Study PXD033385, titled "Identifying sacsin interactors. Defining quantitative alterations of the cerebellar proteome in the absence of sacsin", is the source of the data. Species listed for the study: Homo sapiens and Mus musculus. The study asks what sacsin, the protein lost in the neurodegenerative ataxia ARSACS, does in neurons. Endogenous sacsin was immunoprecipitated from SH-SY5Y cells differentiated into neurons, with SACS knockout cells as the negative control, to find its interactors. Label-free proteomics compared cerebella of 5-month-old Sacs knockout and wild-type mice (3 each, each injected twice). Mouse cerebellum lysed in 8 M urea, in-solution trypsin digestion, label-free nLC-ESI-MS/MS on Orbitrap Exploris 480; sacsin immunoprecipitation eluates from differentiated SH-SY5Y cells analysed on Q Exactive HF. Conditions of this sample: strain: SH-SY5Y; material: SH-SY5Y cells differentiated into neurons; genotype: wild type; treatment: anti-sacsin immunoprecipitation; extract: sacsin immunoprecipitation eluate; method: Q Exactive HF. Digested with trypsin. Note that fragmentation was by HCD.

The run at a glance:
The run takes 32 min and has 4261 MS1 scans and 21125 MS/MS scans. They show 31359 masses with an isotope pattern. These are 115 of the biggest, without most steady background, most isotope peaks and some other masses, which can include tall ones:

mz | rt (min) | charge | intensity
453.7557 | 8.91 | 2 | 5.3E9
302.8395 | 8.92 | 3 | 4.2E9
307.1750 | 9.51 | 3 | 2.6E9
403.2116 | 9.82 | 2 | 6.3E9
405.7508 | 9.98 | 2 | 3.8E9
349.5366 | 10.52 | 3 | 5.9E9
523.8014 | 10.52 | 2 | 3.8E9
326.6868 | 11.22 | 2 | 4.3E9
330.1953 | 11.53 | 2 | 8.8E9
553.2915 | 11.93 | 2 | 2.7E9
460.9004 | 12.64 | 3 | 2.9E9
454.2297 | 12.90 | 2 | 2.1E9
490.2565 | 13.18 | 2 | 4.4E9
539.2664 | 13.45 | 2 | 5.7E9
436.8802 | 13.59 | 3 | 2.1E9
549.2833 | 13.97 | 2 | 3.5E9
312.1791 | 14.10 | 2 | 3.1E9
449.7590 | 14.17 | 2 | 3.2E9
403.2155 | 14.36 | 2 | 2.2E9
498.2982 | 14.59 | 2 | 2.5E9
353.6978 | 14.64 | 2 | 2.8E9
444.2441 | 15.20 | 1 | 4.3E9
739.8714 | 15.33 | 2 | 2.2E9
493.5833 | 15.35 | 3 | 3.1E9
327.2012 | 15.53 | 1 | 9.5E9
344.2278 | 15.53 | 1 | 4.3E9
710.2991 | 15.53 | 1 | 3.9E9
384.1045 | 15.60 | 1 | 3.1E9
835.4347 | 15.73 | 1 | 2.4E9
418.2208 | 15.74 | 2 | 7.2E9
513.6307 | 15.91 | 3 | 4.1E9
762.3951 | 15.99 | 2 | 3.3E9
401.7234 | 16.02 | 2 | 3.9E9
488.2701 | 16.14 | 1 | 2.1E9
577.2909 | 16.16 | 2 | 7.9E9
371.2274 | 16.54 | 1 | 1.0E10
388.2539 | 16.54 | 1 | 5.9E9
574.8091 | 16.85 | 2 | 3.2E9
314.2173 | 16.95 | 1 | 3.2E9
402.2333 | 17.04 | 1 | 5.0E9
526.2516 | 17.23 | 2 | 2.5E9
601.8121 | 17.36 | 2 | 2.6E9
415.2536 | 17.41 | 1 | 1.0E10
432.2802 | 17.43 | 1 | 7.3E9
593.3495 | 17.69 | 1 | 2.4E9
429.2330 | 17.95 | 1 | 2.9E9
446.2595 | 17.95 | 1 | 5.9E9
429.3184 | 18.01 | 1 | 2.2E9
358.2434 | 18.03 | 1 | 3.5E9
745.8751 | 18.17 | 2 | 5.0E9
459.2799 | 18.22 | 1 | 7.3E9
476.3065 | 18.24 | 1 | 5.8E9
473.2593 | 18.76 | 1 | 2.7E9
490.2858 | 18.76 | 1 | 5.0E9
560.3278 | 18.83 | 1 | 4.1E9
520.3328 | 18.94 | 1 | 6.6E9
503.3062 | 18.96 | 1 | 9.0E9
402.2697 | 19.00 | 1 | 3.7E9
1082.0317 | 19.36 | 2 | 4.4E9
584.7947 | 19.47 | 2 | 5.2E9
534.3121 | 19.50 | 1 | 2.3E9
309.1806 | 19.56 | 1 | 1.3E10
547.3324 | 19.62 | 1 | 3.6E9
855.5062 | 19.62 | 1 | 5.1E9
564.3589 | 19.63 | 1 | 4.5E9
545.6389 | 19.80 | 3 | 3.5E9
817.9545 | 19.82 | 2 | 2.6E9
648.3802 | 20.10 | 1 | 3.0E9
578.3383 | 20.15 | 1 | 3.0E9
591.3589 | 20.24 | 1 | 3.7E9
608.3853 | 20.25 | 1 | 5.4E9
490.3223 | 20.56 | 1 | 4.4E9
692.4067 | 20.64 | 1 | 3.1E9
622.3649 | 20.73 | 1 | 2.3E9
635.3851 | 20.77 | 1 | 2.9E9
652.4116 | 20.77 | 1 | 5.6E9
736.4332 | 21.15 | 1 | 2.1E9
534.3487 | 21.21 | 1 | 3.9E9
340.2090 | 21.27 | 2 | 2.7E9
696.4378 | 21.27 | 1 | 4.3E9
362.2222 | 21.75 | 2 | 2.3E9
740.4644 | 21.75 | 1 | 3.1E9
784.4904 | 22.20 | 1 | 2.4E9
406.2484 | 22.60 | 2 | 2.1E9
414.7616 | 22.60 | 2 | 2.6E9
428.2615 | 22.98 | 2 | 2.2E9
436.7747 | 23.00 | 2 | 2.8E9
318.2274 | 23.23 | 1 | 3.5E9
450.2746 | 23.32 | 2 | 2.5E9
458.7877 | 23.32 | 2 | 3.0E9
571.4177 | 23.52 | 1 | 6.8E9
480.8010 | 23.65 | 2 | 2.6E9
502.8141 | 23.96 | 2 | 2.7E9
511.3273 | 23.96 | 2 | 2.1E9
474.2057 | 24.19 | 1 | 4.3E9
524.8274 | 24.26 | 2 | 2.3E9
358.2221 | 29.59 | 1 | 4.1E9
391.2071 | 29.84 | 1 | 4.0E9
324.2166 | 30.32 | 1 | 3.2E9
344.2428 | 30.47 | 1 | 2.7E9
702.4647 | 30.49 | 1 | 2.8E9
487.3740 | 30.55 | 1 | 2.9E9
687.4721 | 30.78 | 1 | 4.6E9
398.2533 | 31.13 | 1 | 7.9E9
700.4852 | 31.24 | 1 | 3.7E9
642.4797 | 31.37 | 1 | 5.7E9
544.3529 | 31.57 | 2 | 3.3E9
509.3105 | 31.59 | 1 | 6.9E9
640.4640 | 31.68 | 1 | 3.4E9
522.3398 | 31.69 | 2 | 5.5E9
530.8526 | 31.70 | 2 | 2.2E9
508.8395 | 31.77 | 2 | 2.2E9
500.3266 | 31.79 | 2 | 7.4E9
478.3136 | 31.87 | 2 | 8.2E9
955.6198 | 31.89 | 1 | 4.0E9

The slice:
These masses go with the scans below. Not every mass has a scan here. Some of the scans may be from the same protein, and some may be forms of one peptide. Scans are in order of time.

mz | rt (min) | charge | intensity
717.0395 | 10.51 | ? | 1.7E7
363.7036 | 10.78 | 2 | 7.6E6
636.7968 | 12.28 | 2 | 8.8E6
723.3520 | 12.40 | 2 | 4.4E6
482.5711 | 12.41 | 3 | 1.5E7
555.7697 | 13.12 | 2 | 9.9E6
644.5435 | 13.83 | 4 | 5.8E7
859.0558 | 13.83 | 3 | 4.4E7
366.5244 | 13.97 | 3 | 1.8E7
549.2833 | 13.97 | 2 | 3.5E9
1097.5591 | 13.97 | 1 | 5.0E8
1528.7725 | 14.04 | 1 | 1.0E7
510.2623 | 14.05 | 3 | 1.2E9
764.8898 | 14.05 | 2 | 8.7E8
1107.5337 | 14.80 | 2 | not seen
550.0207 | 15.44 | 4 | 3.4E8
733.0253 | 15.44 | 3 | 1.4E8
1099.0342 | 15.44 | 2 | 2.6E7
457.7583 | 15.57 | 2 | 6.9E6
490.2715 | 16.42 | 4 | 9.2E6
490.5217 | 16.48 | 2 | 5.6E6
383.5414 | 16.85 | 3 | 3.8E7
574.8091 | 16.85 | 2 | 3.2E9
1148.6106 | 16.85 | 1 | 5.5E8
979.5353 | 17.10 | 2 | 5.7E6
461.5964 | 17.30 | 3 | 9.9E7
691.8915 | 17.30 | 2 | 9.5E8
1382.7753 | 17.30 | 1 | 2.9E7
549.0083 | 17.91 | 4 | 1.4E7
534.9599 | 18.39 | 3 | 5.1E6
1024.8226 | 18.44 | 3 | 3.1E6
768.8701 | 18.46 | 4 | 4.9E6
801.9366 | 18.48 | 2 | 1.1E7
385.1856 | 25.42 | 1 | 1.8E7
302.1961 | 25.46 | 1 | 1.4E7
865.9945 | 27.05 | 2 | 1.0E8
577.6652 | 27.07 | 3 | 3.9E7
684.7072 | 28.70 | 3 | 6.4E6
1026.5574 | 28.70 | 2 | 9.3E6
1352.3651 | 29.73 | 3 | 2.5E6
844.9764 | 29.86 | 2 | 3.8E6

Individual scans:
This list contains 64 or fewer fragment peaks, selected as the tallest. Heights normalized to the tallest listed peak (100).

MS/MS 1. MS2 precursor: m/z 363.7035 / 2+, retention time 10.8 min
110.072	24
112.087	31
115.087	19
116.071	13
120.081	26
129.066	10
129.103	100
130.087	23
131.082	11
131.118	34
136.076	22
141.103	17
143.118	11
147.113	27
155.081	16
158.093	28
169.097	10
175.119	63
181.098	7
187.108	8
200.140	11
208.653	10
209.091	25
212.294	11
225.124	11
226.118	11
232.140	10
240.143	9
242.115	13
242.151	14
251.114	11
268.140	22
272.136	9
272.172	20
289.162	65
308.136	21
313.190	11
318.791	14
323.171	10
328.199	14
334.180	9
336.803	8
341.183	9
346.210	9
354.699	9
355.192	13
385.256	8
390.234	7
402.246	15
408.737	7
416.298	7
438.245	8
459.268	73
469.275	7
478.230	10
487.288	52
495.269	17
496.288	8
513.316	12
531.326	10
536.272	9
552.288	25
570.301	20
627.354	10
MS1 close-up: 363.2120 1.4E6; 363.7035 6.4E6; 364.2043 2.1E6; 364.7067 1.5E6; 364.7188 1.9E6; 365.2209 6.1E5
Call: [Gln->pyro-Glu]-QRGLGGR (99%)
Source protein: Neurosecretory protein VGF (VGF, O15240)
Peaks accounted for: immonium R-NH3 = 112.087 | y1-NH3 = 158.093 | y1 = 175.119 | y2 = 232.140 | a2 = 240.143 | b2-NH3 = 251.114 | b2 = 268.140 | y3-NH3 = 272.136 | y3 = 289.162 | b3-NH3 = 308.136 | precursor-H2O^2 = 354.699 | precursor-NH3^2 = 355.192 | y4 = 402.246 | b4 = 438.245 | y5 = 459.268 | b5 = 495.269 | b6 = 552.288

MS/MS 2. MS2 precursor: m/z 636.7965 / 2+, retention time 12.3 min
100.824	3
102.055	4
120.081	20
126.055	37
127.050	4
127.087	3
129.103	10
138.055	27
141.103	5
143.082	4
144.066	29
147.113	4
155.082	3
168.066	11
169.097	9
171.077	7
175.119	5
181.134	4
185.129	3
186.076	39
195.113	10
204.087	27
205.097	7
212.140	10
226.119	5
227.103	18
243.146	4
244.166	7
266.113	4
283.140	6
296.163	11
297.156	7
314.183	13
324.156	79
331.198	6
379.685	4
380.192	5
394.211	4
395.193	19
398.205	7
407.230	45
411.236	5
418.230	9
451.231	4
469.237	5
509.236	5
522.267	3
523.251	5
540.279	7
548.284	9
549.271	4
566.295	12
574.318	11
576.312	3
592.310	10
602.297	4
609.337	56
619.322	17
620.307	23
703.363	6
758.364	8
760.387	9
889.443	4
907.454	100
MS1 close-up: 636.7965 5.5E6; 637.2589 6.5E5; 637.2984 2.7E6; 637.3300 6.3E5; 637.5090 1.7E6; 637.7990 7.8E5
Call: FGEGVSSPK + O-linked sugar of composition HexNAc1Hex1 (+365.132 Da) (site open) (90%)
Source protein: Neurosecretory protein VGF (VGF, O15240)
Peaks accounted for: immonium E = 102.055 | immonium F = 120.081 | y1-H2O = 129.103 | HexNAc fragment = 138.055 | HexNAc fragment = 144.066 | y1 = 147.113 | HexNAc-2H2O = 168.066 | HexNAc-H2O = 186.076 | HexNAc = 204.087 | b2 = 205.097 | y2 = 244.166 | y3 = 331.198 | y4 = 418.230 | y6 = 574.318 | y7 = 703.363 | y8 = 760.387 | Y0 = 907.454

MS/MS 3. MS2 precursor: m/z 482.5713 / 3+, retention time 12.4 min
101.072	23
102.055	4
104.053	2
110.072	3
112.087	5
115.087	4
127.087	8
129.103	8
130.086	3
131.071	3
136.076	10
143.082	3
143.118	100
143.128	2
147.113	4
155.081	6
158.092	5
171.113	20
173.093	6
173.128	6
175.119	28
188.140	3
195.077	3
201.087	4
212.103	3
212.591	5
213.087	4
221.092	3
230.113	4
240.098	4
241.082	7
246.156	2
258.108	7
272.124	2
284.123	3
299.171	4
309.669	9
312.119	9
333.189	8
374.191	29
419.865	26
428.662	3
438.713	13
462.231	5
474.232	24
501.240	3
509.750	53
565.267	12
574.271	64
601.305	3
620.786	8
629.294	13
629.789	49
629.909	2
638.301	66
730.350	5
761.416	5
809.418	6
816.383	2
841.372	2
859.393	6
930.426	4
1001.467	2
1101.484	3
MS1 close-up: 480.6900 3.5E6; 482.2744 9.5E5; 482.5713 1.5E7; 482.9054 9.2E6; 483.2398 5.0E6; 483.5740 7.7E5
Call: GLQEAAEERESAR (99%)
Source protein: Neurosecretory protein VGF (VGF, O15240)
Peaks accounted for: immonium Q = 101.072 | immonium E = 102.055 | immonium R-NH3 = 112.087 | int AA-CO = 115.087 | int AA = 143.082 | a2 = 143.118 | y1-NH3 = 158.092 | b2 = 171.113 | int EA-CO = 173.093 | y1 = 175.119 | int EA = 201.087 | int QE-CO = 230.113 | int QE-H2O = 240.098 | y2 = 246.156 | int QE = 258.108 | int EAA = 272.124 | b3 = 299.171 | y5^2 = 309.669 | y3 = 333.189 | y6^2 = 374.191 | y7^2 = 438.713 | y4 = 462.231 | y8^2 = 474.232 | y9-NH3^2 = 501.240 | y9^2 = 509.750 | y10-H2O^2 = 565.267 | y10^2 = 574.271 | y5-NH3 = 601.305 | y11-H2O^2 = 629.294 | y11-NH3^2 = 629.789 | y11^2 = 638.301 | y6-NH3 = 730.350 | y7-NH3 = 859.393 | y8-NH3 = 930.426 | y9-NH3 = 1001.467

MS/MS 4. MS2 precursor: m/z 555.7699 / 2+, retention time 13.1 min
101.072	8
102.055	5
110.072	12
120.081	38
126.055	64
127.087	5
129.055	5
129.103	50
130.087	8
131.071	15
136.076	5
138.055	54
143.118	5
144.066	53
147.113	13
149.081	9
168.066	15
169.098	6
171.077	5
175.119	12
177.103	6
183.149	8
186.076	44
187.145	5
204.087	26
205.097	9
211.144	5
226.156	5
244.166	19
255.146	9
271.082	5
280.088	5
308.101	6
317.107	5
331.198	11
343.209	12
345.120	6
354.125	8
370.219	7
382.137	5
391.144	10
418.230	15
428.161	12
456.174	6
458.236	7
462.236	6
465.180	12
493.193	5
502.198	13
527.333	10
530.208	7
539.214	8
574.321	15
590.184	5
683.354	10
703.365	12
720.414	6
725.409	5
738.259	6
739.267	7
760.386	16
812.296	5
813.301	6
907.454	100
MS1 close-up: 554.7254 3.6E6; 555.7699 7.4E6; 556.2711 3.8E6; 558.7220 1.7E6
Call: FGEGVSSPK with O-linked sugar of composition HexNAc1 (+203.079 Da); the site is not settled (90%)
Source protein: Neurosecretory protein VGF (VGF, O15240)
Peaks accounted for: immonium E = 102.055 | immonium F = 120.081 | y1-H2O = 129.103 | y1-NH3 = 130.087 | HexNAc fragment = 138.055 | HexNAc fragment = 144.066 | y1 = 147.113 | HexNAc-2H2O = 168.066 | a2 = 177.103 | HexNAc-H2O = 186.076 | HexNAc = 204.087 | b2 = 205.097 | y2-H2O = 226.156 | y2 = 244.166 | y3 = 331.198 | y4 = 418.230 | y6 = 574.321 | y7 = 703.365 | y8 = 760.386 | Y0 = 907.454

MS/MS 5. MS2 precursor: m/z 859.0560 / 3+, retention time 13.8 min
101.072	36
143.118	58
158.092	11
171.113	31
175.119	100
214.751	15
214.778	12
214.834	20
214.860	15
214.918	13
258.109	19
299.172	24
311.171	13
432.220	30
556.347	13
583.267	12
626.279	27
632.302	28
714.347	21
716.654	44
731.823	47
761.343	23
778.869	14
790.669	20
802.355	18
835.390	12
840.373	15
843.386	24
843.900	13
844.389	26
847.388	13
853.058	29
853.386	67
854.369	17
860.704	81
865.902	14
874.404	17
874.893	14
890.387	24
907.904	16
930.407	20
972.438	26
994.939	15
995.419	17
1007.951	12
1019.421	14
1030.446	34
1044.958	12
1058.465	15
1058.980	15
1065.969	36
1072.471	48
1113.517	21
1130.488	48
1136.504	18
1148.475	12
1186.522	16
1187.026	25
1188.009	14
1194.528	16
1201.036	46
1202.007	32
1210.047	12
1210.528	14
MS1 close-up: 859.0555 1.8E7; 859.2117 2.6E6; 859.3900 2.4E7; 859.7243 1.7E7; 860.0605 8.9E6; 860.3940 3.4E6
Relative to scan 3, the neutral mass is about 1129.45 Da heavier. Shared peaks include scan 3's b2, b3 and y1. Moved by the same mass, divided by the ion's charge: that scan's y5^2 to 874.404 (y14^2 here).
Call: GLQEAAEERESAREEEEAEQER (99%)
Source protein: Neurosecretory protein VGF (VGF, O15240)
Peaks accounted for: immonium Q = 101.072 | a2 = 143.118 | y1-NH3 = 158.092 | b2 = 171.113 | y1 = 175.119 | int QE = 258.109 | b3 = 299.172 | y3 = 432.220 | y5 = 632.302 | b13^2 = 714.347 | y12^2 = 731.823 | y6 = 761.343 | b14^2 = 778.869 | y20^3 = 802.355 | b15^2 = 843.386 | precursor-H2O^3 = 853.058 | precursor-NH3^3 = 853.386 | y14^2 = 874.404 | y7 = 890.387 | b16^2 = 907.904 | y15-NH3^2 = 930.407 | b17^2 = 972.438 | b18^2 = 1007.951 | y8 = 1019.421 | y17-NH3^2 = 1030.446 | y18-NH3^2 = 1065.969 | b19^2 = 1072.471 | b10 = 1113.517 | y19-NH3^2 = 1130.488 | b20^2 = 1136.504 | y9 = 1148.475

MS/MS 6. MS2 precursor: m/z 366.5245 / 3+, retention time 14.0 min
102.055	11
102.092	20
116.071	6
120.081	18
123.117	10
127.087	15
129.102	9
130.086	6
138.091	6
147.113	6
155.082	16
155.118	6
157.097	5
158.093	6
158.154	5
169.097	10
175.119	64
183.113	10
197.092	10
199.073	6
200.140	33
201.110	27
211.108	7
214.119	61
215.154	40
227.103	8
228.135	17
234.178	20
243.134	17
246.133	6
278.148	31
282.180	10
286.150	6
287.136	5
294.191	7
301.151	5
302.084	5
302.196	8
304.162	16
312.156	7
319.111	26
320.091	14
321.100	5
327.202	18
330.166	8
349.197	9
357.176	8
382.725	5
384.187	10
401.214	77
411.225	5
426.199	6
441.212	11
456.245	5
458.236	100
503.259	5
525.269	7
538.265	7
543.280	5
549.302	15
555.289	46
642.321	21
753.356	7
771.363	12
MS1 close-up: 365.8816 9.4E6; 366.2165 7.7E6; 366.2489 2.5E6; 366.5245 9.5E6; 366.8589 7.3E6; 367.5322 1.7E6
Call: VNLESPGPER (99%)
Source protein: Neurosecretory protein VGF (VGF, O15240)
Peaks accounted for: immonium E = 102.055 | int PG-CO = 127.087 | int PG = 155.082 | y1-NH3 = 158.093 | y1 = 175.119 | b2-NH3 = 197.092 | int NL-CO = 200.140 | y3^2 = 201.110 | b2 = 214.119 | int PE = 227.103 | int NL = 228.135 | int LE = 243.134 | y5^2 = 278.148 | y2-H2O = 286.150 | y2-NH3 = 287.136 | y2 = 304.162 | int LES-H2O = 312.156 | b3 = 327.202 | int LES = 330.166 | int NLE = 357.176 | y3-NH3 = 384.187 | y3 = 401.214 | y4-NH3 = 441.212 | b4 = 456.245 | y4 = 458.236 | b5-H2O = 525.269 | y5-NH3 = 538.265 | b5 = 543.280 | y5 = 555.289 | y6 = 642.321 | y7-H2O = 753.356 | y7 = 771.363

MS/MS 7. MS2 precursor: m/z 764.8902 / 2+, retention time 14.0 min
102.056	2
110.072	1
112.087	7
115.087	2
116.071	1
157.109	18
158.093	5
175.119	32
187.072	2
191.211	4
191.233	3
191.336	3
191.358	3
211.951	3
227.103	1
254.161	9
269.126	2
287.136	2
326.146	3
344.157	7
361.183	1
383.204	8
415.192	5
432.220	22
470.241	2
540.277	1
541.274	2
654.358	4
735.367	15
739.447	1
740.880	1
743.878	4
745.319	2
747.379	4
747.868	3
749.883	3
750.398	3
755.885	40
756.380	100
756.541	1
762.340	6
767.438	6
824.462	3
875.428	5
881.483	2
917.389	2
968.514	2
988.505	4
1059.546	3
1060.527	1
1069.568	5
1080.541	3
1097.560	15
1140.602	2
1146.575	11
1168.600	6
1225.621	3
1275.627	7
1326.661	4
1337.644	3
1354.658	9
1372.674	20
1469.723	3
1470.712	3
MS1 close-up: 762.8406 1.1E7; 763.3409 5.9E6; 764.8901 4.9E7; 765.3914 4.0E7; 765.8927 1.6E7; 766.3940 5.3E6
Call: RPESALLGGSEAGER (99%)
Source protein: Neurosecretory protein VGF (VGF, O15240)
Peaks accounted for: immonium E = 102.056 | immonium R-NH3 = 112.087 | y1-H2O = 157.109 | y1-NH3 = 158.093 | y1 = 175.119 | int GE = 187.072 | int PE = 227.103 | b2 = 254.161 | y2-NH3 = 287.136 | y3-NH3 = 344.157 | y3 = 361.183 | b3 = 383.204 | y4-NH3 = 415.192 | y4 = 432.220 | b4 = 470.241 | b11-H2O^2 = 540.277 | b5 = 541.274 | b6 = 654.358 | a7 = 739.447 | y8-NH3 = 745.319 | precursor-H2O^2 = 755.885 | precursor-NH3^2 = 756.380 | y8 = 762.340 | b7 = 767.438 | b8 = 824.462 | y9 = 875.428 | b9 = 881.483 | b10 = 968.514 | y10 = 988.505 | y11 = 1059.546 | a11 = 1069.568 | b11-NH3 = 1080.541 | b11 = 1097.560 | a12 = 1140.602 | y12 = 1146.575 | b12 = 1168.600 | b13 = 1225.621 | y13 = 1275.627 | a14 = 1326.661 | b14-NH3 = 1337.644 | b14 = 1354.658 | y14 = 1372.674

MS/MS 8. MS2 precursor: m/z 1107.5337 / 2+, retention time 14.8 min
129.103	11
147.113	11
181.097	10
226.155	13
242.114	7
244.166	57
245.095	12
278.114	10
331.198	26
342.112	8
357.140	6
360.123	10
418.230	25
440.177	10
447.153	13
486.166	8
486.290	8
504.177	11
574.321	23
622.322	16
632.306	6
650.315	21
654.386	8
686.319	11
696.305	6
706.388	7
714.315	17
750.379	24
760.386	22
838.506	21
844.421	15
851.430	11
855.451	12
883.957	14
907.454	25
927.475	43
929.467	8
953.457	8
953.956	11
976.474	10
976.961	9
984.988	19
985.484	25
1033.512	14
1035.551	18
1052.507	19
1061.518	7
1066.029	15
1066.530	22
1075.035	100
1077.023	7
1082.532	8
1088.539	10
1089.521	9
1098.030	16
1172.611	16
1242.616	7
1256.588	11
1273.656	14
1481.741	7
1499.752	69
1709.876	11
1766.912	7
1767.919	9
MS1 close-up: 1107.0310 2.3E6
Call: M[Oxidation]PDSGPLPETHKFGEGVSSPK selected as M+1 (90%); alternatively MP[Oxidation]DSGPLPETHKFGEGVSSPK selected as M+1 (5%)
Localization is not certain.
Source protein: Neurosecretory protein VGF (VGF, O15240)
Fragments explained for the leading candidate: y1-H2O = 129.103 | y1 = 147.113 | b2-CH4SO = 181.097 | y2-H2O = 226.155 | int SGP = 242.114 | y2 = 244.166 | b2 = 245.095 | y3 = 331.198 | b3-H2O = 342.112 | int PDSG = 357.140 | b3 = 360.123 | y4 = 418.230 | b5-CH4SO = 440.177 | b4 = 447.153 | b5-H2O = 486.166 | b5 = 504.177 | y6 = 574.321 | b7-CH4SO = 650.315 | a7 = 686.319 | b7-H2O = 696.305 | b7 = 714.315 | y14^2 = 750.379 | y8 = 760.386 | y16^2 = 855.451 | y17^2 = 883.957 | y9 = 907.454 | y18^2 = 927.475 | y19-NH3^2 = 976.474 | y19^2 = 984.988 | y19^2+i = 985.484 | y20^2 = 1033.512 | y10 = 1035.551 | precursor-CH4SO^2 = 1075.035 | precursor-H2O^2 = 1098.030 | y11 = 1172.611 | b12-CH4SO = 1242.616 | y12 = 1273.656 | y14-H2O = 1481.741 | y14 = 1499.752 | y16 = 1709.876 | y17 = 1766.912 | y17+i = 1767.919

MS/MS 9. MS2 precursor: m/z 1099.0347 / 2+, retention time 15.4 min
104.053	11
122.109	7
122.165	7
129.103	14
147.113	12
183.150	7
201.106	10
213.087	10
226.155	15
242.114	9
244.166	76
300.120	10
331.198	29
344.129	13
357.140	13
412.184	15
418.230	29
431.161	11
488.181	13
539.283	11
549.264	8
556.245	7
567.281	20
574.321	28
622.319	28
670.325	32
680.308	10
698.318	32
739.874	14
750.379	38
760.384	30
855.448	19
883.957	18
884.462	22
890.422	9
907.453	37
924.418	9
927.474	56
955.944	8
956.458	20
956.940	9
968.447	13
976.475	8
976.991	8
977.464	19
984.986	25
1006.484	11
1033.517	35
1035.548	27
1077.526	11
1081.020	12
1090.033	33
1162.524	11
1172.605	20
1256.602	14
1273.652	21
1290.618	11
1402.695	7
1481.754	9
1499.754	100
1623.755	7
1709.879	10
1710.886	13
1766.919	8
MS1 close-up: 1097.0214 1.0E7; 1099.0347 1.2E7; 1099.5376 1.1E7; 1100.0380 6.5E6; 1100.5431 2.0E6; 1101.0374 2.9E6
Call: MPDSGPLPETHKFGEGVSSPK (99%)
Source protein: Neurosecretory protein VGF (VGF, O15240)
Peaks accounted for: immonium M = 104.053 | y1-H2O = 129.103 | y1 = 147.113 | a2 = 201.106 | int PD = 213.087 | y2-H2O = 226.155 | int SGP = 242.114 | y2 = 244.166 | int PDS = 300.120 | y3 = 331.198 | b3 = 344.129 | int PDSG = 357.140 | y4 = 418.230 | b4 = 431.161 | b5 = 488.181 | int PDSGPL = 567.281 | y6 = 574.321 | a7 = 670.325 | b7-H2O = 680.308 | b7 = 698.318 | y14^2 = 750.379 | y8 = 760.384 | y16^2 = 855.448 | y17^2 = 883.957 | y17^2+i = 884.462 | b17^2 = 890.422 | y9 = 907.453 | b9 = 924.418 | y18^2 = 927.474 | b19-H2O^2 = 968.447 | y19-NH3^2 = 976.475 | b19^2 = 977.464 | y19^2 = 984.986 | y20^2 = 1033.517 | y10 = 1035.548 | precursor-H2O^2 = 1090.033 | b11 = 1162.524 | y11 = 1172.605 | y12 = 1273.652 | b12 = 1290.618 | y13 = 1402.695 | y14 = 1499.754 | b15 = 1623.755 | y16 = 1709.879 | y16+i = 1710.886 | y17 = 1766.919

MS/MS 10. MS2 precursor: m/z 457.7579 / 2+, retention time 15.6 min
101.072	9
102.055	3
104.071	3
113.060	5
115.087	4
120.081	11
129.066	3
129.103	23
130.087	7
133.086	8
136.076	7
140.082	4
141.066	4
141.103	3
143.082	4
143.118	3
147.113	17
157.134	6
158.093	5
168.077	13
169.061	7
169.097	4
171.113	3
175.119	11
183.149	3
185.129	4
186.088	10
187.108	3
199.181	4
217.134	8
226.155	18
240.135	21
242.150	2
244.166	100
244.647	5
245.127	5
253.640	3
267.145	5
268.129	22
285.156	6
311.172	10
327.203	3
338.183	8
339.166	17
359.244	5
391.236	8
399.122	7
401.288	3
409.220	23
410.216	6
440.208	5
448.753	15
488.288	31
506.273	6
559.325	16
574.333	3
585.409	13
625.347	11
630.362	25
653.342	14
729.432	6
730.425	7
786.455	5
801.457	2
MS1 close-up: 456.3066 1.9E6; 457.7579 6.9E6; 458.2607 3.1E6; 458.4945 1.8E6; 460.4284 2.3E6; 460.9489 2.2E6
Call: QGVAAPFPK (99%)
Source protein: Neurosecretory protein VGF (VGF, O15240)
Peaks accounted for: a1 = 101.072 | int AA-CO = 115.087 | immonium F = 120.081 | y1-H2O = 129.103 | y1-NH3 = 130.087 | int AP-CO = 141.103 | int AA = 143.082 | int VA-CO = 143.118 | y1 = 147.113 | a2 = 158.093 | b2-H2O = 168.077 | b2-NH3 = 169.061 | int AP = 169.097 | int VA = 171.113 | b2 = 186.088 | int PF-CO = 217.134 | y2-H2O = 226.155 | int AAP = 240.135 | int VAA = 242.150 | y2 = 244.166 | y4^2 = 244.647 | int PF = 245.127 | b3-H2O = 267.145 | b3-NH3 = 268.129 | b3 = 285.156 | b4-H2O = 338.183 | b4-NH3 = 339.166 | y3 = 391.236 | b5-H2O = 409.220 | precursor-H2O^2 = 448.753 | y4 = 488.288 | b6-H2O = 506.273 | y5 = 559.325 | y6 = 630.362 | b7-H2O = 653.342 | y7 = 729.432 | y8 = 786.455

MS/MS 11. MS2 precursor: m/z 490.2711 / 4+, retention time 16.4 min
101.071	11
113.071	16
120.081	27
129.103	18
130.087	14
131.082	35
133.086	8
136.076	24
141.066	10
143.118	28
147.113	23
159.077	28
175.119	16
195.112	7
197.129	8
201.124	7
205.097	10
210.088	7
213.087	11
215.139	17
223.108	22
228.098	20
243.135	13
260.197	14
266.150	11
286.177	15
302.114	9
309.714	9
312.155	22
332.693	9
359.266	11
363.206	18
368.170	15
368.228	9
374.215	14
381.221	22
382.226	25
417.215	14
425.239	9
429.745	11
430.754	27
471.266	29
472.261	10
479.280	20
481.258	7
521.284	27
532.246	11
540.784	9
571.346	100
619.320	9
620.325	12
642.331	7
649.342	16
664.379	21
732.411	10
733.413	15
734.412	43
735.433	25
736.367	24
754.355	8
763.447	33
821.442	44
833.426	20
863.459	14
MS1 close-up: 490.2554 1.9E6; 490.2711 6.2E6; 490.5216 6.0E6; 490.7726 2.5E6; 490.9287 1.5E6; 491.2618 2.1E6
Call: VPERAPLPPPAPSQFQAR (99%)
Source protein: Neurosecretory protein VGF (VGF, O15240)
Peaks accounted for: immonium Q = 101.071 | immonium F = 120.081 | y1 = 175.119 | b2 = 197.129 | int PPA = 266.150 | int PPPA = 363.206 | y3 = 374.215 | b7^2 = 382.226 | y7^2 = 417.215 | b8^2 = 430.754 | b9^2 = 479.280 | y4 = 521.284 | y10-H2O^2 = 540.784 | y5 = 649.342 | int PERAPL = 664.379 | b7 = 763.447 | y7 = 833.426

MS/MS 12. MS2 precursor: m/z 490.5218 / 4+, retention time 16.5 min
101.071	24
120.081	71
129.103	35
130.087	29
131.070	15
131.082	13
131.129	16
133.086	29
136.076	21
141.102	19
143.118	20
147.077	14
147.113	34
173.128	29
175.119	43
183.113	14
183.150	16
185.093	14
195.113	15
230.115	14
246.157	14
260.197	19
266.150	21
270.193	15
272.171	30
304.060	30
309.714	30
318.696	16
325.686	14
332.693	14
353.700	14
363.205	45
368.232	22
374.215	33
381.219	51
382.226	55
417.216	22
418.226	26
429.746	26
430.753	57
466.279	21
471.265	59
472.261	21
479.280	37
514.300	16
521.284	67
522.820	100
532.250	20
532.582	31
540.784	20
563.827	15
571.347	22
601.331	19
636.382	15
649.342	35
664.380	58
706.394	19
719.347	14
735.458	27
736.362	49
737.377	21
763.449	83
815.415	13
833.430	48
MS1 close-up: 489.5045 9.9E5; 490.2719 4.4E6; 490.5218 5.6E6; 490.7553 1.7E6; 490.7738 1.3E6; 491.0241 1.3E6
Call: VPERAPLPPPAPSQFQAR selected as M+1 (99%)
Source protein: Neurosecretory protein VGF (VGF, O15240)
Peaks accounted for: immonium Q = 101.071 | immonium F = 120.081 | y1 = 175.119 | y2 = 246.157 | int PPA = 266.150 | b6^2 = 325.686 | int PPPA = 363.205 | y3 = 374.215 | b7^2 = 382.226 | y7^2 = 417.216 | b8^2 = 430.753 | b9^2 = 479.280 | y4 = 521.284 | y10-H2O^2 = 540.784 | y5 = 649.342 | int PERAPL = 664.380 | y6-NH3 = 719.347 | b7 = 763.449 | y7-H2O = 815.415 | y7 = 833.430

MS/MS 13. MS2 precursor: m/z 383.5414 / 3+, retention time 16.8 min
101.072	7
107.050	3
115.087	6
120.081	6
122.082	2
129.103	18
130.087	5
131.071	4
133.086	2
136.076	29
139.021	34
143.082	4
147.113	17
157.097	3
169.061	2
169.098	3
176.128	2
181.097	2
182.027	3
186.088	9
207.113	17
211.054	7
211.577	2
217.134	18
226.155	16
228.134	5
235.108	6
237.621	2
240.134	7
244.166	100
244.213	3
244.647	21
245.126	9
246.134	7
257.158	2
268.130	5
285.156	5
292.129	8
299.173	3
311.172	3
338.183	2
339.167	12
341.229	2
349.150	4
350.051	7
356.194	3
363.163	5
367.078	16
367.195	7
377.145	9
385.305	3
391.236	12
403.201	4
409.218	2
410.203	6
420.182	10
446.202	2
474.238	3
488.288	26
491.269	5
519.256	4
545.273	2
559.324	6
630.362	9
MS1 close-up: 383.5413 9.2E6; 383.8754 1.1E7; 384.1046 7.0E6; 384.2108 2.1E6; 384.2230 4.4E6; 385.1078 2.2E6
Compared with scan 10, the neutral mass is about 234.10 Da heavier. The peaks in common include that scan's y1, y2, y3, y4, y4^2, y5 and y6. Shifted by that mass: that scan's b3 to 519.256 (b5 here).
Call: AYQGVAAPFPK (99%)
Source protein: Neurosecretory protein VGF (VGF, O15240)
Peaks accounted for: immonium Q = 101.072 | int AA-CO = 115.087 | immonium F = 120.081 | y1-H2O = 129.103 | y1-NH3 = 130.087 | immonium Y = 136.076 | int AA = 143.082 | y1 = 147.113 | int GV = 157.097 | int AP = 169.098 | int QG = 186.088 | a2 = 207.113 | y2-H2O = 226.155 | int GVA = 228.134 | b2 = 235.108 | int AAP = 240.134 | y2 = 244.166 | y4^2 = 244.647 | int QGV = 285.156 | int YQ = 292.129 | int GVAA = 299.173 | int YQG = 349.150 | int QGVA = 356.194 | b3 = 363.163 | y3 = 391.236 | y4 = 488.288 | b5 = 519.256 | y5 = 559.324 | y6 = 630.362

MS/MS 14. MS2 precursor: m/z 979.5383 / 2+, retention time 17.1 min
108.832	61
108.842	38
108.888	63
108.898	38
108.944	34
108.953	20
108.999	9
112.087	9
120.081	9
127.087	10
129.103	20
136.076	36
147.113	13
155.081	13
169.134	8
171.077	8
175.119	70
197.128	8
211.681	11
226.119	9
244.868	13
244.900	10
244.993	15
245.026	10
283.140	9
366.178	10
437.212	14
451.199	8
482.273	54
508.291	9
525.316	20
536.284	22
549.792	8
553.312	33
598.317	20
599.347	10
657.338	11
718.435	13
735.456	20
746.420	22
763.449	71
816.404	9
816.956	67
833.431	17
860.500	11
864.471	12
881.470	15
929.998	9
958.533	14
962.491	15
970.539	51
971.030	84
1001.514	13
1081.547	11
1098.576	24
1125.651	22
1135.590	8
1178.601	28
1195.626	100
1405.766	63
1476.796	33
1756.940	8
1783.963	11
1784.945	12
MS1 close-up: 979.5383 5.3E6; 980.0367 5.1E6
Same neutral mass as scan 11, at another charge. Shared peaks include scan 11's b2, b7, y1 and y7.
Call: VPERAPLPPPAPSQFQAR (99%)
Source protein: Neurosecretory protein VGF (VGF, O15240)
Peaks accounted for: immonium R-NH3 = 112.087 | immonium F = 120.081 | a2 = 169.134 | y1 = 175.119 | b2 = 197.128 | b4 = 482.273 | a5 = 525.316 | b5-NH3 = 536.284 | y10^2 = 549.792 | b5 = 553.312 | y11^2 = 598.317 | a7 = 735.456 | b7-NH3 = 746.420 | b7 = 763.449 | y7-NH3 = 816.404 | y15^2 = 816.956 | y7 = 833.431 | b8 = 860.500 | y16^2 = 881.470 | y17^2 = 929.998 | precursor-H2O^2 = 970.539 | precursor-NH3^2 = 971.030 | y9 = 1001.514 | y10-NH3 = 1081.547 | y10 = 1098.576 | b11 = 1125.651 | y11-NH3 = 1178.601 | y11 = 1195.626 | y13 = 1405.766 | y14 = 1476.796 | b17 = 1783.963

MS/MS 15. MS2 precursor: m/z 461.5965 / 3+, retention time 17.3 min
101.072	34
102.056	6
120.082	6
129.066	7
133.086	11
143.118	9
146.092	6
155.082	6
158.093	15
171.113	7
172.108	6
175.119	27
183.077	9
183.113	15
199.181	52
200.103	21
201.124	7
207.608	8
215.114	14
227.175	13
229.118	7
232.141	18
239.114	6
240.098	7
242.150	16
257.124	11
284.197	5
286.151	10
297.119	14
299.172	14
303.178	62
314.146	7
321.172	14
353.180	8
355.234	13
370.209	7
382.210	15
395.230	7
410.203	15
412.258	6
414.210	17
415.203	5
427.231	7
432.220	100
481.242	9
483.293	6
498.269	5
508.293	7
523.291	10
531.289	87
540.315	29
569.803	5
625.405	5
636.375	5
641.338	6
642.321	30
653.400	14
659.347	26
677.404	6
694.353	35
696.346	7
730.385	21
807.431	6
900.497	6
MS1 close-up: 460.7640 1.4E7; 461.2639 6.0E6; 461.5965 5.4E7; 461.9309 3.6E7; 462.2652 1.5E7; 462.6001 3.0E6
Call: LLQQGLAQVEAGR (99%)
Source protein: Neurosecretory protein VGF (VGF, O15240)
Peaks accounted for: immonium Q = 101.072 | immonium E = 102.056 | int AG = 129.066 | int GL-CO = 143.118 | y1-NH3 = 158.093 | int GL = 171.113 | int AQ-CO = 172.108 | y1 = 175.119 | a2 = 199.181 | int AQ = 200.103 | int VE-CO = 201.124 | y4-H2O^2 = 207.608 | y2-NH3 = 215.114 | b2 = 227.175 | int VE = 229.118 | y2 = 232.141 | int LQ = 242.150 | int QQ = 257.124 | y3-NH3 = 286.151 | int QGL = 299.172 | y3 = 303.178 | int QQG = 314.146 | y6-H2O^2 = 321.172 | b3 = 355.234 | int LQQ = 370.209 | int LAQV = 412.258 | y4-H2O = 414.210 | int LQQG = 427.231 | y4 = 432.220 | b4 = 483.293 | b5-NH3 = 523.291 | y5 = 531.289 | b5 = 540.315 | y11-H2O^2 = 569.803 | a6 = 625.405 | b6-NH3 = 636.375 | y6-H2O = 641.338 | y6-NH3 = 642.321 | b6 = 653.400 | y6 = 659.347 | y7 = 730.385 | y9 = 900.497

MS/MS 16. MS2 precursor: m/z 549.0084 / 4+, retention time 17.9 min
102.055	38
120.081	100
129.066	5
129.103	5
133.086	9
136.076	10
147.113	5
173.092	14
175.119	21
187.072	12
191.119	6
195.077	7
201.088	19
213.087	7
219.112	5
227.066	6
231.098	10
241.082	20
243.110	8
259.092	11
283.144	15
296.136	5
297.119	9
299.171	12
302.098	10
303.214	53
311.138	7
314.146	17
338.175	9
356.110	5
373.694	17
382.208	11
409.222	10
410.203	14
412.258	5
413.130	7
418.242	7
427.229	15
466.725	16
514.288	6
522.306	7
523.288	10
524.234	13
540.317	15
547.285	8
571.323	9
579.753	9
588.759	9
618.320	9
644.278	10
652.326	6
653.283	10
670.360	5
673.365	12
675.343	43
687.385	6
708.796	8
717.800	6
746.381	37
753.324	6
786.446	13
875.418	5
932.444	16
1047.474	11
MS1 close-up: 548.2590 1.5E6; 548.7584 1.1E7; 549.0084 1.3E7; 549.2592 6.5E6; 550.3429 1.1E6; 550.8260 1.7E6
Call: QNALLFAEEEDGEAGAEDKR selected as M+1 (99%)
Source protein: Neurosecretory protein VGF (VGF, O15240)
Peaks accounted for: immonium E = 102.055 | immonium F = 120.081 | int AG = 129.066 | int AE-CO = 173.092 | y1 = 175.119 | int GE = 187.072 | int FA-CO = 191.119 | int AE = 201.088 | int FA = 219.112 | int EE-CO = 231.098 | int EE-H2O = 241.082 | b2 = 243.110 | int EE = 259.092 | b3-H2O = 296.136 | b3-NH3 = 297.119 | int NAL = 299.171 | int EDG = 302.098 | y2 = 303.214 | b3 = 314.146 | y6^2 = 338.175 | y7^2 = 373.694 | b4-H2O = 409.222 | b4-NH3 = 410.203 | int NALL = 412.258 | y3 = 418.242 | b4 = 427.229 | y9^2 = 466.725 | b5-H2O = 522.306 | b5-NH3 = 523.288 | y10^2 = 524.234 | b5 = 540.317 | y4 = 547.285 | y11-H2O^2 = 579.753 | y11^2 = 588.759 | y5 = 618.320 | y12-H2O^2 = 644.278 | y12^2 = 653.283 | b6-NH3 = 670.360 | y6 = 675.343 | b6 = 687.385 | y13-H2O^2 = 708.796 | y13^2 = 717.800 | y7 = 746.381 | y14^2 = 753.324 | y8 = 875.418 | y9 = 932.444 | y10 = 1047.474

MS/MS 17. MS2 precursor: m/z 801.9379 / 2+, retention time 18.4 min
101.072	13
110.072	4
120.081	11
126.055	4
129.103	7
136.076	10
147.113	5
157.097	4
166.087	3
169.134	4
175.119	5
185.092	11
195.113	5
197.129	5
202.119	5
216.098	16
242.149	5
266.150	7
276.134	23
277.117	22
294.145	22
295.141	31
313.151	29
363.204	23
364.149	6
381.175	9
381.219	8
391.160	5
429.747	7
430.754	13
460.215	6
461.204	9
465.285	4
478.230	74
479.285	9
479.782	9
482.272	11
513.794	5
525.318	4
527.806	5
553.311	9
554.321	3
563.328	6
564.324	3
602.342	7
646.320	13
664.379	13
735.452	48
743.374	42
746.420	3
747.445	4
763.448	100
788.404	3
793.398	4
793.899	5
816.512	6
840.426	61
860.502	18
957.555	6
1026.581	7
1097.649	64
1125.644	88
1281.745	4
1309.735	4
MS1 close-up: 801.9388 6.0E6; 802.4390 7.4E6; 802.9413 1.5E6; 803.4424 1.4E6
Against scan 11, the neutral mass is about 355.19 Da lighter. Shared peaks include scan 11's b2, b7, b8^2 and b9^2. Moved by the same mass: that scan's y4 to 166.087 (y1 here), y5 to 294.145 (y2 here), y7 to 478.230 (y4 here).
Call: VPERAPLPPPAPSQF (99%)
Source protein: Neurosecretory protein VGF (VGF, O15240)
Peaks accounted for: immonium Q = 101.072 | immonium F = 120.081 | int PS-CO = 157.097 | y1 = 166.087 | a2 = 169.134 | int PS = 185.092 | int PP = 195.113 | b2 = 197.129 | int SQ = 216.098 | int PPA = 266.150 | y2-H2O = 276.134 | y2-NH3 = 277.117 | y2 = 294.145 | int PSQ-H2O = 295.141 | int PSQ = 313.151 | int PPPA = 363.204 | y3-NH3 = 364.149 | y3 = 381.175 | b8^2 = 430.754 | y4-H2O = 460.215 | y4-NH3 = 461.204 | y4 = 478.230 | b9^2 = 479.285 | b4 = 482.272 | a5 = 525.318 | b10^2 = 527.806 | b5 = 553.311 | b11-H2O^2 = 554.321 | b11^2 = 563.328 | y6 = 646.320 | int PERAPL = 664.379 | a7 = 735.452 | y7 = 743.374 | b7-NH3 = 746.420 | b7 = 763.448 | y8 = 840.426 | b8 = 860.502 | b9 = 957.555 | a11 = 1097.649 | b11 = 1125.644 | b13 = 1309.735

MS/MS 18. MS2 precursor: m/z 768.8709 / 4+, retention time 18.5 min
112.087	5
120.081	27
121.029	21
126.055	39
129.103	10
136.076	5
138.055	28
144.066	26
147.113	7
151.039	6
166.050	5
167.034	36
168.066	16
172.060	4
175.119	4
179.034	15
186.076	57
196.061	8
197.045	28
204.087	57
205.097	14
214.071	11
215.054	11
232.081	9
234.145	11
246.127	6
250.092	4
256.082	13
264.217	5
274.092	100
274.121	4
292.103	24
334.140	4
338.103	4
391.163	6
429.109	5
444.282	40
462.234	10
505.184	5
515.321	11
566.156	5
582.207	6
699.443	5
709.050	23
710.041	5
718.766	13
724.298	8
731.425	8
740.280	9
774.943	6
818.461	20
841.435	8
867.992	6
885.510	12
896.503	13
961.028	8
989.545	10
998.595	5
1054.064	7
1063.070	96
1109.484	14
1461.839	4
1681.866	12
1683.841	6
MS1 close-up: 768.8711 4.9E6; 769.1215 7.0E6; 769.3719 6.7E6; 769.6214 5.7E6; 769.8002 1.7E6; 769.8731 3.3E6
Call: FGEGVSSPKTHLGEALAPLSK, carrying O-linked sugar of composition HexNAc1Hex1NeuAc2 (+947.323 Da) at an undetermined site (90%)
Source protein: Neurosecretory protein VGF (VGF, O15240)
Peaks accounted for: immonium F = 120.081 | y1-H2O = 129.103 | HexNAc fragment = 138.055 | HexNAc fragment = 144.066 | y1 = 147.113 | HexNAc-2H2O = 168.066 | HexNAc-H2O = 186.076 | HexNAc = 204.087 | b2 = 205.097 | y2 = 234.145 | NeuAc-H2O = 274.092 | NeuAc = 292.103 | b3 = 334.140 | b4 = 391.163 | y4 = 444.282 | y5 = 515.321 | y7 = 699.443 | Y0^3 = 709.050 | y14^2 = 731.425 | y15^2 = 774.943 | y16^2 = 818.461 | b17^2 = 841.435 | y17^2 = 867.992 | y9 = 885.510 | y18^2 = 896.503 | y19^2 = 961.028 | y20^2 = 989.545 | y10 = 998.595 | Y0^2 = 1063.070 | y14 = 1461.839 | b17 = 1681.866

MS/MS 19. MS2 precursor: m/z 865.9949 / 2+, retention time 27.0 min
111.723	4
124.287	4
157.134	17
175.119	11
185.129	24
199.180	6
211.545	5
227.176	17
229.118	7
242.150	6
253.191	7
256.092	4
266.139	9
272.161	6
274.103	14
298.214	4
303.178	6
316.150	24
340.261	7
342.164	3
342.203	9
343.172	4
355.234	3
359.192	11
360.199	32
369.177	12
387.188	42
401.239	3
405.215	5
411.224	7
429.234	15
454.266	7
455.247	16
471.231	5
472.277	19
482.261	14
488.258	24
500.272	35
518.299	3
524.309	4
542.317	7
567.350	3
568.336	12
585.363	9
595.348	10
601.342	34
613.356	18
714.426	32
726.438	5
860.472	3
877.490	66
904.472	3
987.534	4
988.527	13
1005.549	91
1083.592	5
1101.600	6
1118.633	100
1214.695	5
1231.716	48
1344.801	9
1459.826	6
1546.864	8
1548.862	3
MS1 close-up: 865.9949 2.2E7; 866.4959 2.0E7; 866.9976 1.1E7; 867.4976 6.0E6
Call: LASDLLLQYLLQGGAR (99%)
Source protein: Neurosecretory protein VGF (VGF, O15240)
Peaks accounted for: a2 = 157.134 | y1 = 175.119 | b2 = 185.129 | int LL-CO = 199.180 | int LL = 227.176 | int DL = 229.118 | int LQ = 242.150 | int ASD-H2O = 256.092 | b3 = 272.161 | int ASD = 274.103 | y3 = 303.178 | int SDL = 316.150 | int LLL = 340.261 | int DLL = 342.203 | y4-NH3 = 343.172 | int LLQ = 355.234 | a4 = 359.192 | y4 = 360.199 | b4-H2O = 369.177 | b4 = 387.188 | int LQY = 405.215 | int SDLL = 429.234 | y5-NH3 = 471.231 | a5 = 472.277 | b5-H2O = 482.261 | y5 = 488.258 | b5 = 500.272 | int LLQY = 518.299 | a6 = 585.363 | b6-H2O = 595.348 | y6 = 601.342 | b6 = 613.356 | y7 = 714.426 | b7 = 726.438 | y8-NH3 = 860.472 | y8 = 877.490 | y9-NH3 = 988.527 | y9 = 1005.549 | y10-NH3 = 1101.600 | y10 = 1118.633 | y11-NH3 = 1214.695 | y11 = 1231.716 | y12 = 1344.801 | y13 = 1459.826 | y14 = 1546.864

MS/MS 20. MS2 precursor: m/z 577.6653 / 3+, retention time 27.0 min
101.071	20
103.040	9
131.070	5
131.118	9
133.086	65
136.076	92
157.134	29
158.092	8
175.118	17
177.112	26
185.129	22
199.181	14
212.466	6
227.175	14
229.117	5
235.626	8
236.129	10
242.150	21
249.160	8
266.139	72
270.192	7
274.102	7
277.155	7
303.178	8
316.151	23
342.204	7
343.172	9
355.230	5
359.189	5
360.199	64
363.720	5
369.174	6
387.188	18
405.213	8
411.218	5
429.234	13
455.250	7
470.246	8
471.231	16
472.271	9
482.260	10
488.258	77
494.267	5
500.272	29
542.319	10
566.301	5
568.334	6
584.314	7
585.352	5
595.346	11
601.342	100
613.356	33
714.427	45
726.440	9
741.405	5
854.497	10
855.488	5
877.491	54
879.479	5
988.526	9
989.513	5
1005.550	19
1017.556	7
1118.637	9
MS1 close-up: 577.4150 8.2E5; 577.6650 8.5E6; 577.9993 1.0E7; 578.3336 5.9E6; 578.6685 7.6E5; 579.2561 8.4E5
Same neutral mass as scan 19, in a different charge state and at about the same time. Shared peaks include scan 19's y3, y4, y5, y6, y7, y8, y9 and y10.
Call: LASDLLLQYLLQGGAR (99%)
Source protein: Neurosecretory protein VGF (VGF, O15240)
Peaks accounted for: immonium Q = 101.071 | immonium Y = 136.076 | a2 = 157.134 | y1-NH3 = 158.092 | y1 = 175.118 | b2 = 185.129 | int LL-CO = 199.181 | int LL = 227.175 | int DL = 229.117 | int LQ = 242.150 | int YL-CO = 249.160 | int ASD = 274.102 | int YL = 277.155 | y3 = 303.178 | int SDL = 316.151 | int DLL = 342.204 | y4-NH3 = 343.172 | y4 = 360.199 | b4-H2O = 369.174 | b4 = 387.188 | int LQY = 405.213 | int SDLL = 429.234 | y5-NH3 = 471.231 | b5-H2O = 482.260 | y5 = 488.258 | b5 = 500.272 | y6-NH3 = 584.314 | b6-H2O = 595.346 | y6 = 601.342 | b6 = 613.356 | y7 = 714.427 | b7 = 726.440 | b8 = 854.497 | y8 = 877.491 | y9-NH3 = 988.526 | y9 = 1005.550 | b9 = 1017.556 | y10 = 1118.637

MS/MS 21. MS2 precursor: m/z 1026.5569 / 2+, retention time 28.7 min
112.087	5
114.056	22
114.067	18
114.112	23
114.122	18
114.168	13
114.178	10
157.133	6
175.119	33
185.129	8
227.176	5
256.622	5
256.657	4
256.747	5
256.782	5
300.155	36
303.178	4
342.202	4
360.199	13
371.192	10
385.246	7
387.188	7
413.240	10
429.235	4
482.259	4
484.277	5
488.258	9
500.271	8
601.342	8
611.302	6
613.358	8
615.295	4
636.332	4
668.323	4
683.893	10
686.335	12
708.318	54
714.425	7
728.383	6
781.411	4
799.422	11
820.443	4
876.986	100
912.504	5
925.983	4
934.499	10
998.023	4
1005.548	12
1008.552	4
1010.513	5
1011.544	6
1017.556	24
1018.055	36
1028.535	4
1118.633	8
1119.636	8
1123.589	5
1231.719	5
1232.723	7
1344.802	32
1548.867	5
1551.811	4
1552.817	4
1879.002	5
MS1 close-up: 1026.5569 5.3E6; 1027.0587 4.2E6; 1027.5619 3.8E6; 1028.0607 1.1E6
Relative to scan 19, this peptide measures about 321.12 Da heavier. Shared peaks include scan 19's y4, y5, y6, y7, y9, y10, y11 and y12. Moved by the same mass: scan 19's b4 to 708.318 (b7 here).
Call: LADLASDLLLQYLLQGGAR and a sodium ion in place of a proton (+21.982 Da), position not fixed by the fragments (90%)
Source protein: Neurosecretory protein VGF (VGF, O15240)
Peaks accounted for: immonium R-NH3 = 112.087 | a2 = 157.133 | y1 = 175.119 | b2 = 185.129 | int LL = 227.176 | b3 = 300.155 | y3 = 303.178 | y4 = 360.199 | int ADLA = 371.192 | a4 = 385.246 | int DLAS = 387.188 | b4 = 413.240 | b5 = 484.277 | y5 = 488.258 | y6 = 601.342 | b7 = 708.318 | y7 = 714.425 | y15^2 = 820.443 | y16^2 = 876.986 | y17-NH3^2 = 925.983 | y9 = 1005.548 | precursor-H2O^2 = 1017.556 | precursor-NH3^2 = 1018.055 | y10 = 1118.633 | y10+i = 1119.636 | y11 = 1231.719 | y11+i = 1232.723 | y12 = 1344.802 | y14-NH3 = 1551.811 | y14-NH3+i = 1552.817

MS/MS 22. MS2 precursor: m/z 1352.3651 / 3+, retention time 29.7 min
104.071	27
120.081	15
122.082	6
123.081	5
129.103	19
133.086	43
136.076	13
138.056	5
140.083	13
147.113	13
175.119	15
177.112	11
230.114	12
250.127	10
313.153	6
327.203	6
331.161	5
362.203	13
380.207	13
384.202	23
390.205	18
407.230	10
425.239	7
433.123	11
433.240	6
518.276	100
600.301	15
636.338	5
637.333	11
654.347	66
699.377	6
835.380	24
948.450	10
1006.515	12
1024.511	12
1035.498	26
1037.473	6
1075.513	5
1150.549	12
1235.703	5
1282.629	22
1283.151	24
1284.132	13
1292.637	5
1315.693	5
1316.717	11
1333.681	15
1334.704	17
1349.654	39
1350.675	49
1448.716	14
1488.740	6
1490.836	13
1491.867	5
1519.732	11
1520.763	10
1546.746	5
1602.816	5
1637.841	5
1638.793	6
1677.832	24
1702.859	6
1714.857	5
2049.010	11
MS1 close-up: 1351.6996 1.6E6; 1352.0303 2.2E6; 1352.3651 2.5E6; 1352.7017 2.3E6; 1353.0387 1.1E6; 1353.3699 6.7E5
Call: no reliable match

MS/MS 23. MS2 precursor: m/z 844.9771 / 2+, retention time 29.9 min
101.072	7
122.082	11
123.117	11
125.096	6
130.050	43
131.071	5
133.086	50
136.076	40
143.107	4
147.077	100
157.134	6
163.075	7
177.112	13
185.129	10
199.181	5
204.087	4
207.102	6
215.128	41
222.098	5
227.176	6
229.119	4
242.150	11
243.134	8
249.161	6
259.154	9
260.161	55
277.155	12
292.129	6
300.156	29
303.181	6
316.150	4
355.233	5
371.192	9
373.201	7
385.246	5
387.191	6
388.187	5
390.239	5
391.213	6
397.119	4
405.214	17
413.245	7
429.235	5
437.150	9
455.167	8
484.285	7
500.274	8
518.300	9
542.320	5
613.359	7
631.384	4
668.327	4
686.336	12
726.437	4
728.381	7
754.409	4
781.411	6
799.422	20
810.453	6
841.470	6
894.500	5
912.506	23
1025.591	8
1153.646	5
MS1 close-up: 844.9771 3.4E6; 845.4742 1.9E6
Against scan 21, the neutral mass is about 363.16 Da lighter. The peaks in common include scan 21's b2, b3 and b4.
Call: LADLASDLLLQYLLQ (99%)
Source protein: Neurosecretory protein VGF (VGF, O15240)
Peaks accounted for: immonium Q = 101.072 | y1-NH3 = 130.050 | immonium Y = 136.076 | y1 = 147.077 | a2 = 157.134 | b2 = 185.129 | int LL-CO = 199.181 | int LL = 227.176 | int DL = 229.119 | y2-H2O = 242.150 | y2-NH3 = 243.134 | int YL-CO = 249.161 | y2 = 260.161 | int YL = 277.155 | int QY = 292.129 | b3 = 300.156 | int SDL = 316.150 | y3-H2O = 355.233 | int ADLA = 371.192 | a4 = 385.246 | int DLAS = 387.191 | int YLL = 390.239 | int LQY = 405.214 | b4 = 413.245 | int SDLL = 429.235 | y4-H2O = 518.300 | b7-H2O = 668.327 | b7 = 686.336 | b8-H2O = 781.411 | b8 = 799.422 | b9-H2O = 894.500 | b9 = 912.506 | b10 = 1025.591 | b11 = 1153.646

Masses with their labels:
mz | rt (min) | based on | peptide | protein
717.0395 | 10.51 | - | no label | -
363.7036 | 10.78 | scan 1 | [Gln->pyro-Glu]-QRGLGGR | VGF
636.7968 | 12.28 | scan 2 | FGEGVSSPK and O-linked sugar of composition HexNAc1Hex1 (+365.132 Da), position not fixed by the fragments | VGF
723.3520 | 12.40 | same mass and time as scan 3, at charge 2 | GLQEAAEERESAR | VGF
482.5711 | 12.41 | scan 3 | GLQEAAEERESAR | VGF
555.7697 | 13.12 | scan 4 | FGEGVSSPK + O-linked sugar of composition HexNAc1 (+203.079 Da) (site open) | VGF
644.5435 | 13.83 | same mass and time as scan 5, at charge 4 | GLQEAAEERESAREEEEAEQER | VGF
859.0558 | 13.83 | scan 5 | GLQEAAEERESAREEEEAEQER | VGF
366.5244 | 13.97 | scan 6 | VNLESPGPER | VGF
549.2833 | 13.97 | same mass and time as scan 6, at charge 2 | VNLESPGPER | VGF
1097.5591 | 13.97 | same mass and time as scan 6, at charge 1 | VNLESPGPER | VGF
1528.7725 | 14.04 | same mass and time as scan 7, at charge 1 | RPESALLGGSEAGER | VGF
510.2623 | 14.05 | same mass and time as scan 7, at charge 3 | RPESALLGGSEAGER | VGF
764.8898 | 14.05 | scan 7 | RPESALLGGSEAGER | VGF
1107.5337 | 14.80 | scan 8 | M[Oxidation]PDSGPLPETHKFGEGVSSPK selected as M+1 (site uncertain) | VGF
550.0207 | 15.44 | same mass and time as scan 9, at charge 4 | MPDSGPLPETHKFGEGVSSPK | VGF
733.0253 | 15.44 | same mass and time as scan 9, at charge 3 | MPDSGPLPETHKFGEGVSSPK | VGF
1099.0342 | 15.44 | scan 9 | MPDSGPLPETHKFGEGVSSPK | VGF
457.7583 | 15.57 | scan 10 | QGVAAPFPK | VGF
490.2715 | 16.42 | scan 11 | VPERAPLPPPAPSQFQAR | VGF
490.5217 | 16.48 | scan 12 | VPERAPLPPPAPSQFQAR selected as M+1 | VGF
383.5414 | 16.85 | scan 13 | AYQGVAAPFPK | VGF
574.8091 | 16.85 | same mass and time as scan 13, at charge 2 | AYQGVAAPFPK | VGF
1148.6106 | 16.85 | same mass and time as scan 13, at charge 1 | AYQGVAAPFPK | VGF
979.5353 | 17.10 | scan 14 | VPERAPLPPPAPSQFQAR | VGF
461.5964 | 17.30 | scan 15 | LLQQGLAQVEAGR | VGF
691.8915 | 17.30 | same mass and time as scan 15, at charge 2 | LLQQGLAQVEAGR | VGF
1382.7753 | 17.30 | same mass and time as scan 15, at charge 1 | LLQQGLAQVEAGR | VGF
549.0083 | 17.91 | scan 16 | QNALLFAEEEDGEAGAEDKR selected as M+1 | VGF
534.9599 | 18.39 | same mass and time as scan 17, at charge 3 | VPERAPLPPPAPSQF | VGF
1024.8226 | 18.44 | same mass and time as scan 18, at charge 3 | FGEGVSSPKTHLGEALAPLSK plus O-linked sugar of composition HexNAc1Hex1NeuAc2 (+947.323 Da), site not determined | VGF
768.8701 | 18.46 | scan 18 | FGEGVSSPKTHLGEALAPLSK, carrying O-linked sugar of composition HexNAc1Hex1NeuAc2 (+947.323 Da) at an undetermined site | VGF
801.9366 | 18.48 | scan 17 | VPERAPLPPPAPSQF | VGF
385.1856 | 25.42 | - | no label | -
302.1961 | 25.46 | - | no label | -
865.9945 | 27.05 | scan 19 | LASDLLLQYLLQGGAR | VGF
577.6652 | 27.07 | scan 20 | LASDLLLQYLLQGGAR | VGF
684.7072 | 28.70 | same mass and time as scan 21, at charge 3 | LADLASDLLLQYLLQGGAR with a sodium ion in place of a proton (+21.982 Da) (unlocalised) | VGF
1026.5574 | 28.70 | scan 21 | LADLASDLLLQYLLQGGAR and a sodium ion in place of a proton (+21.982 Da), position not fixed by the fragments | VGF
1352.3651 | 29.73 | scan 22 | no label | -
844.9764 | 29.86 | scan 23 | LADLASDLLLQYLLQ | VGF

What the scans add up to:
- Scans 1, 2, 3, 4, 5, 6, 7, 8, 9, 10, 11, 12, 13, 14, 15, 16, 17, 18, 19, 20, 21 and 23: 17 peptides of Neurosecretory protein VGF (VGF, O15240). These scans cover residues 195-204, 217-278, 281-308, 324-371 and 400-419 of its 615 residues.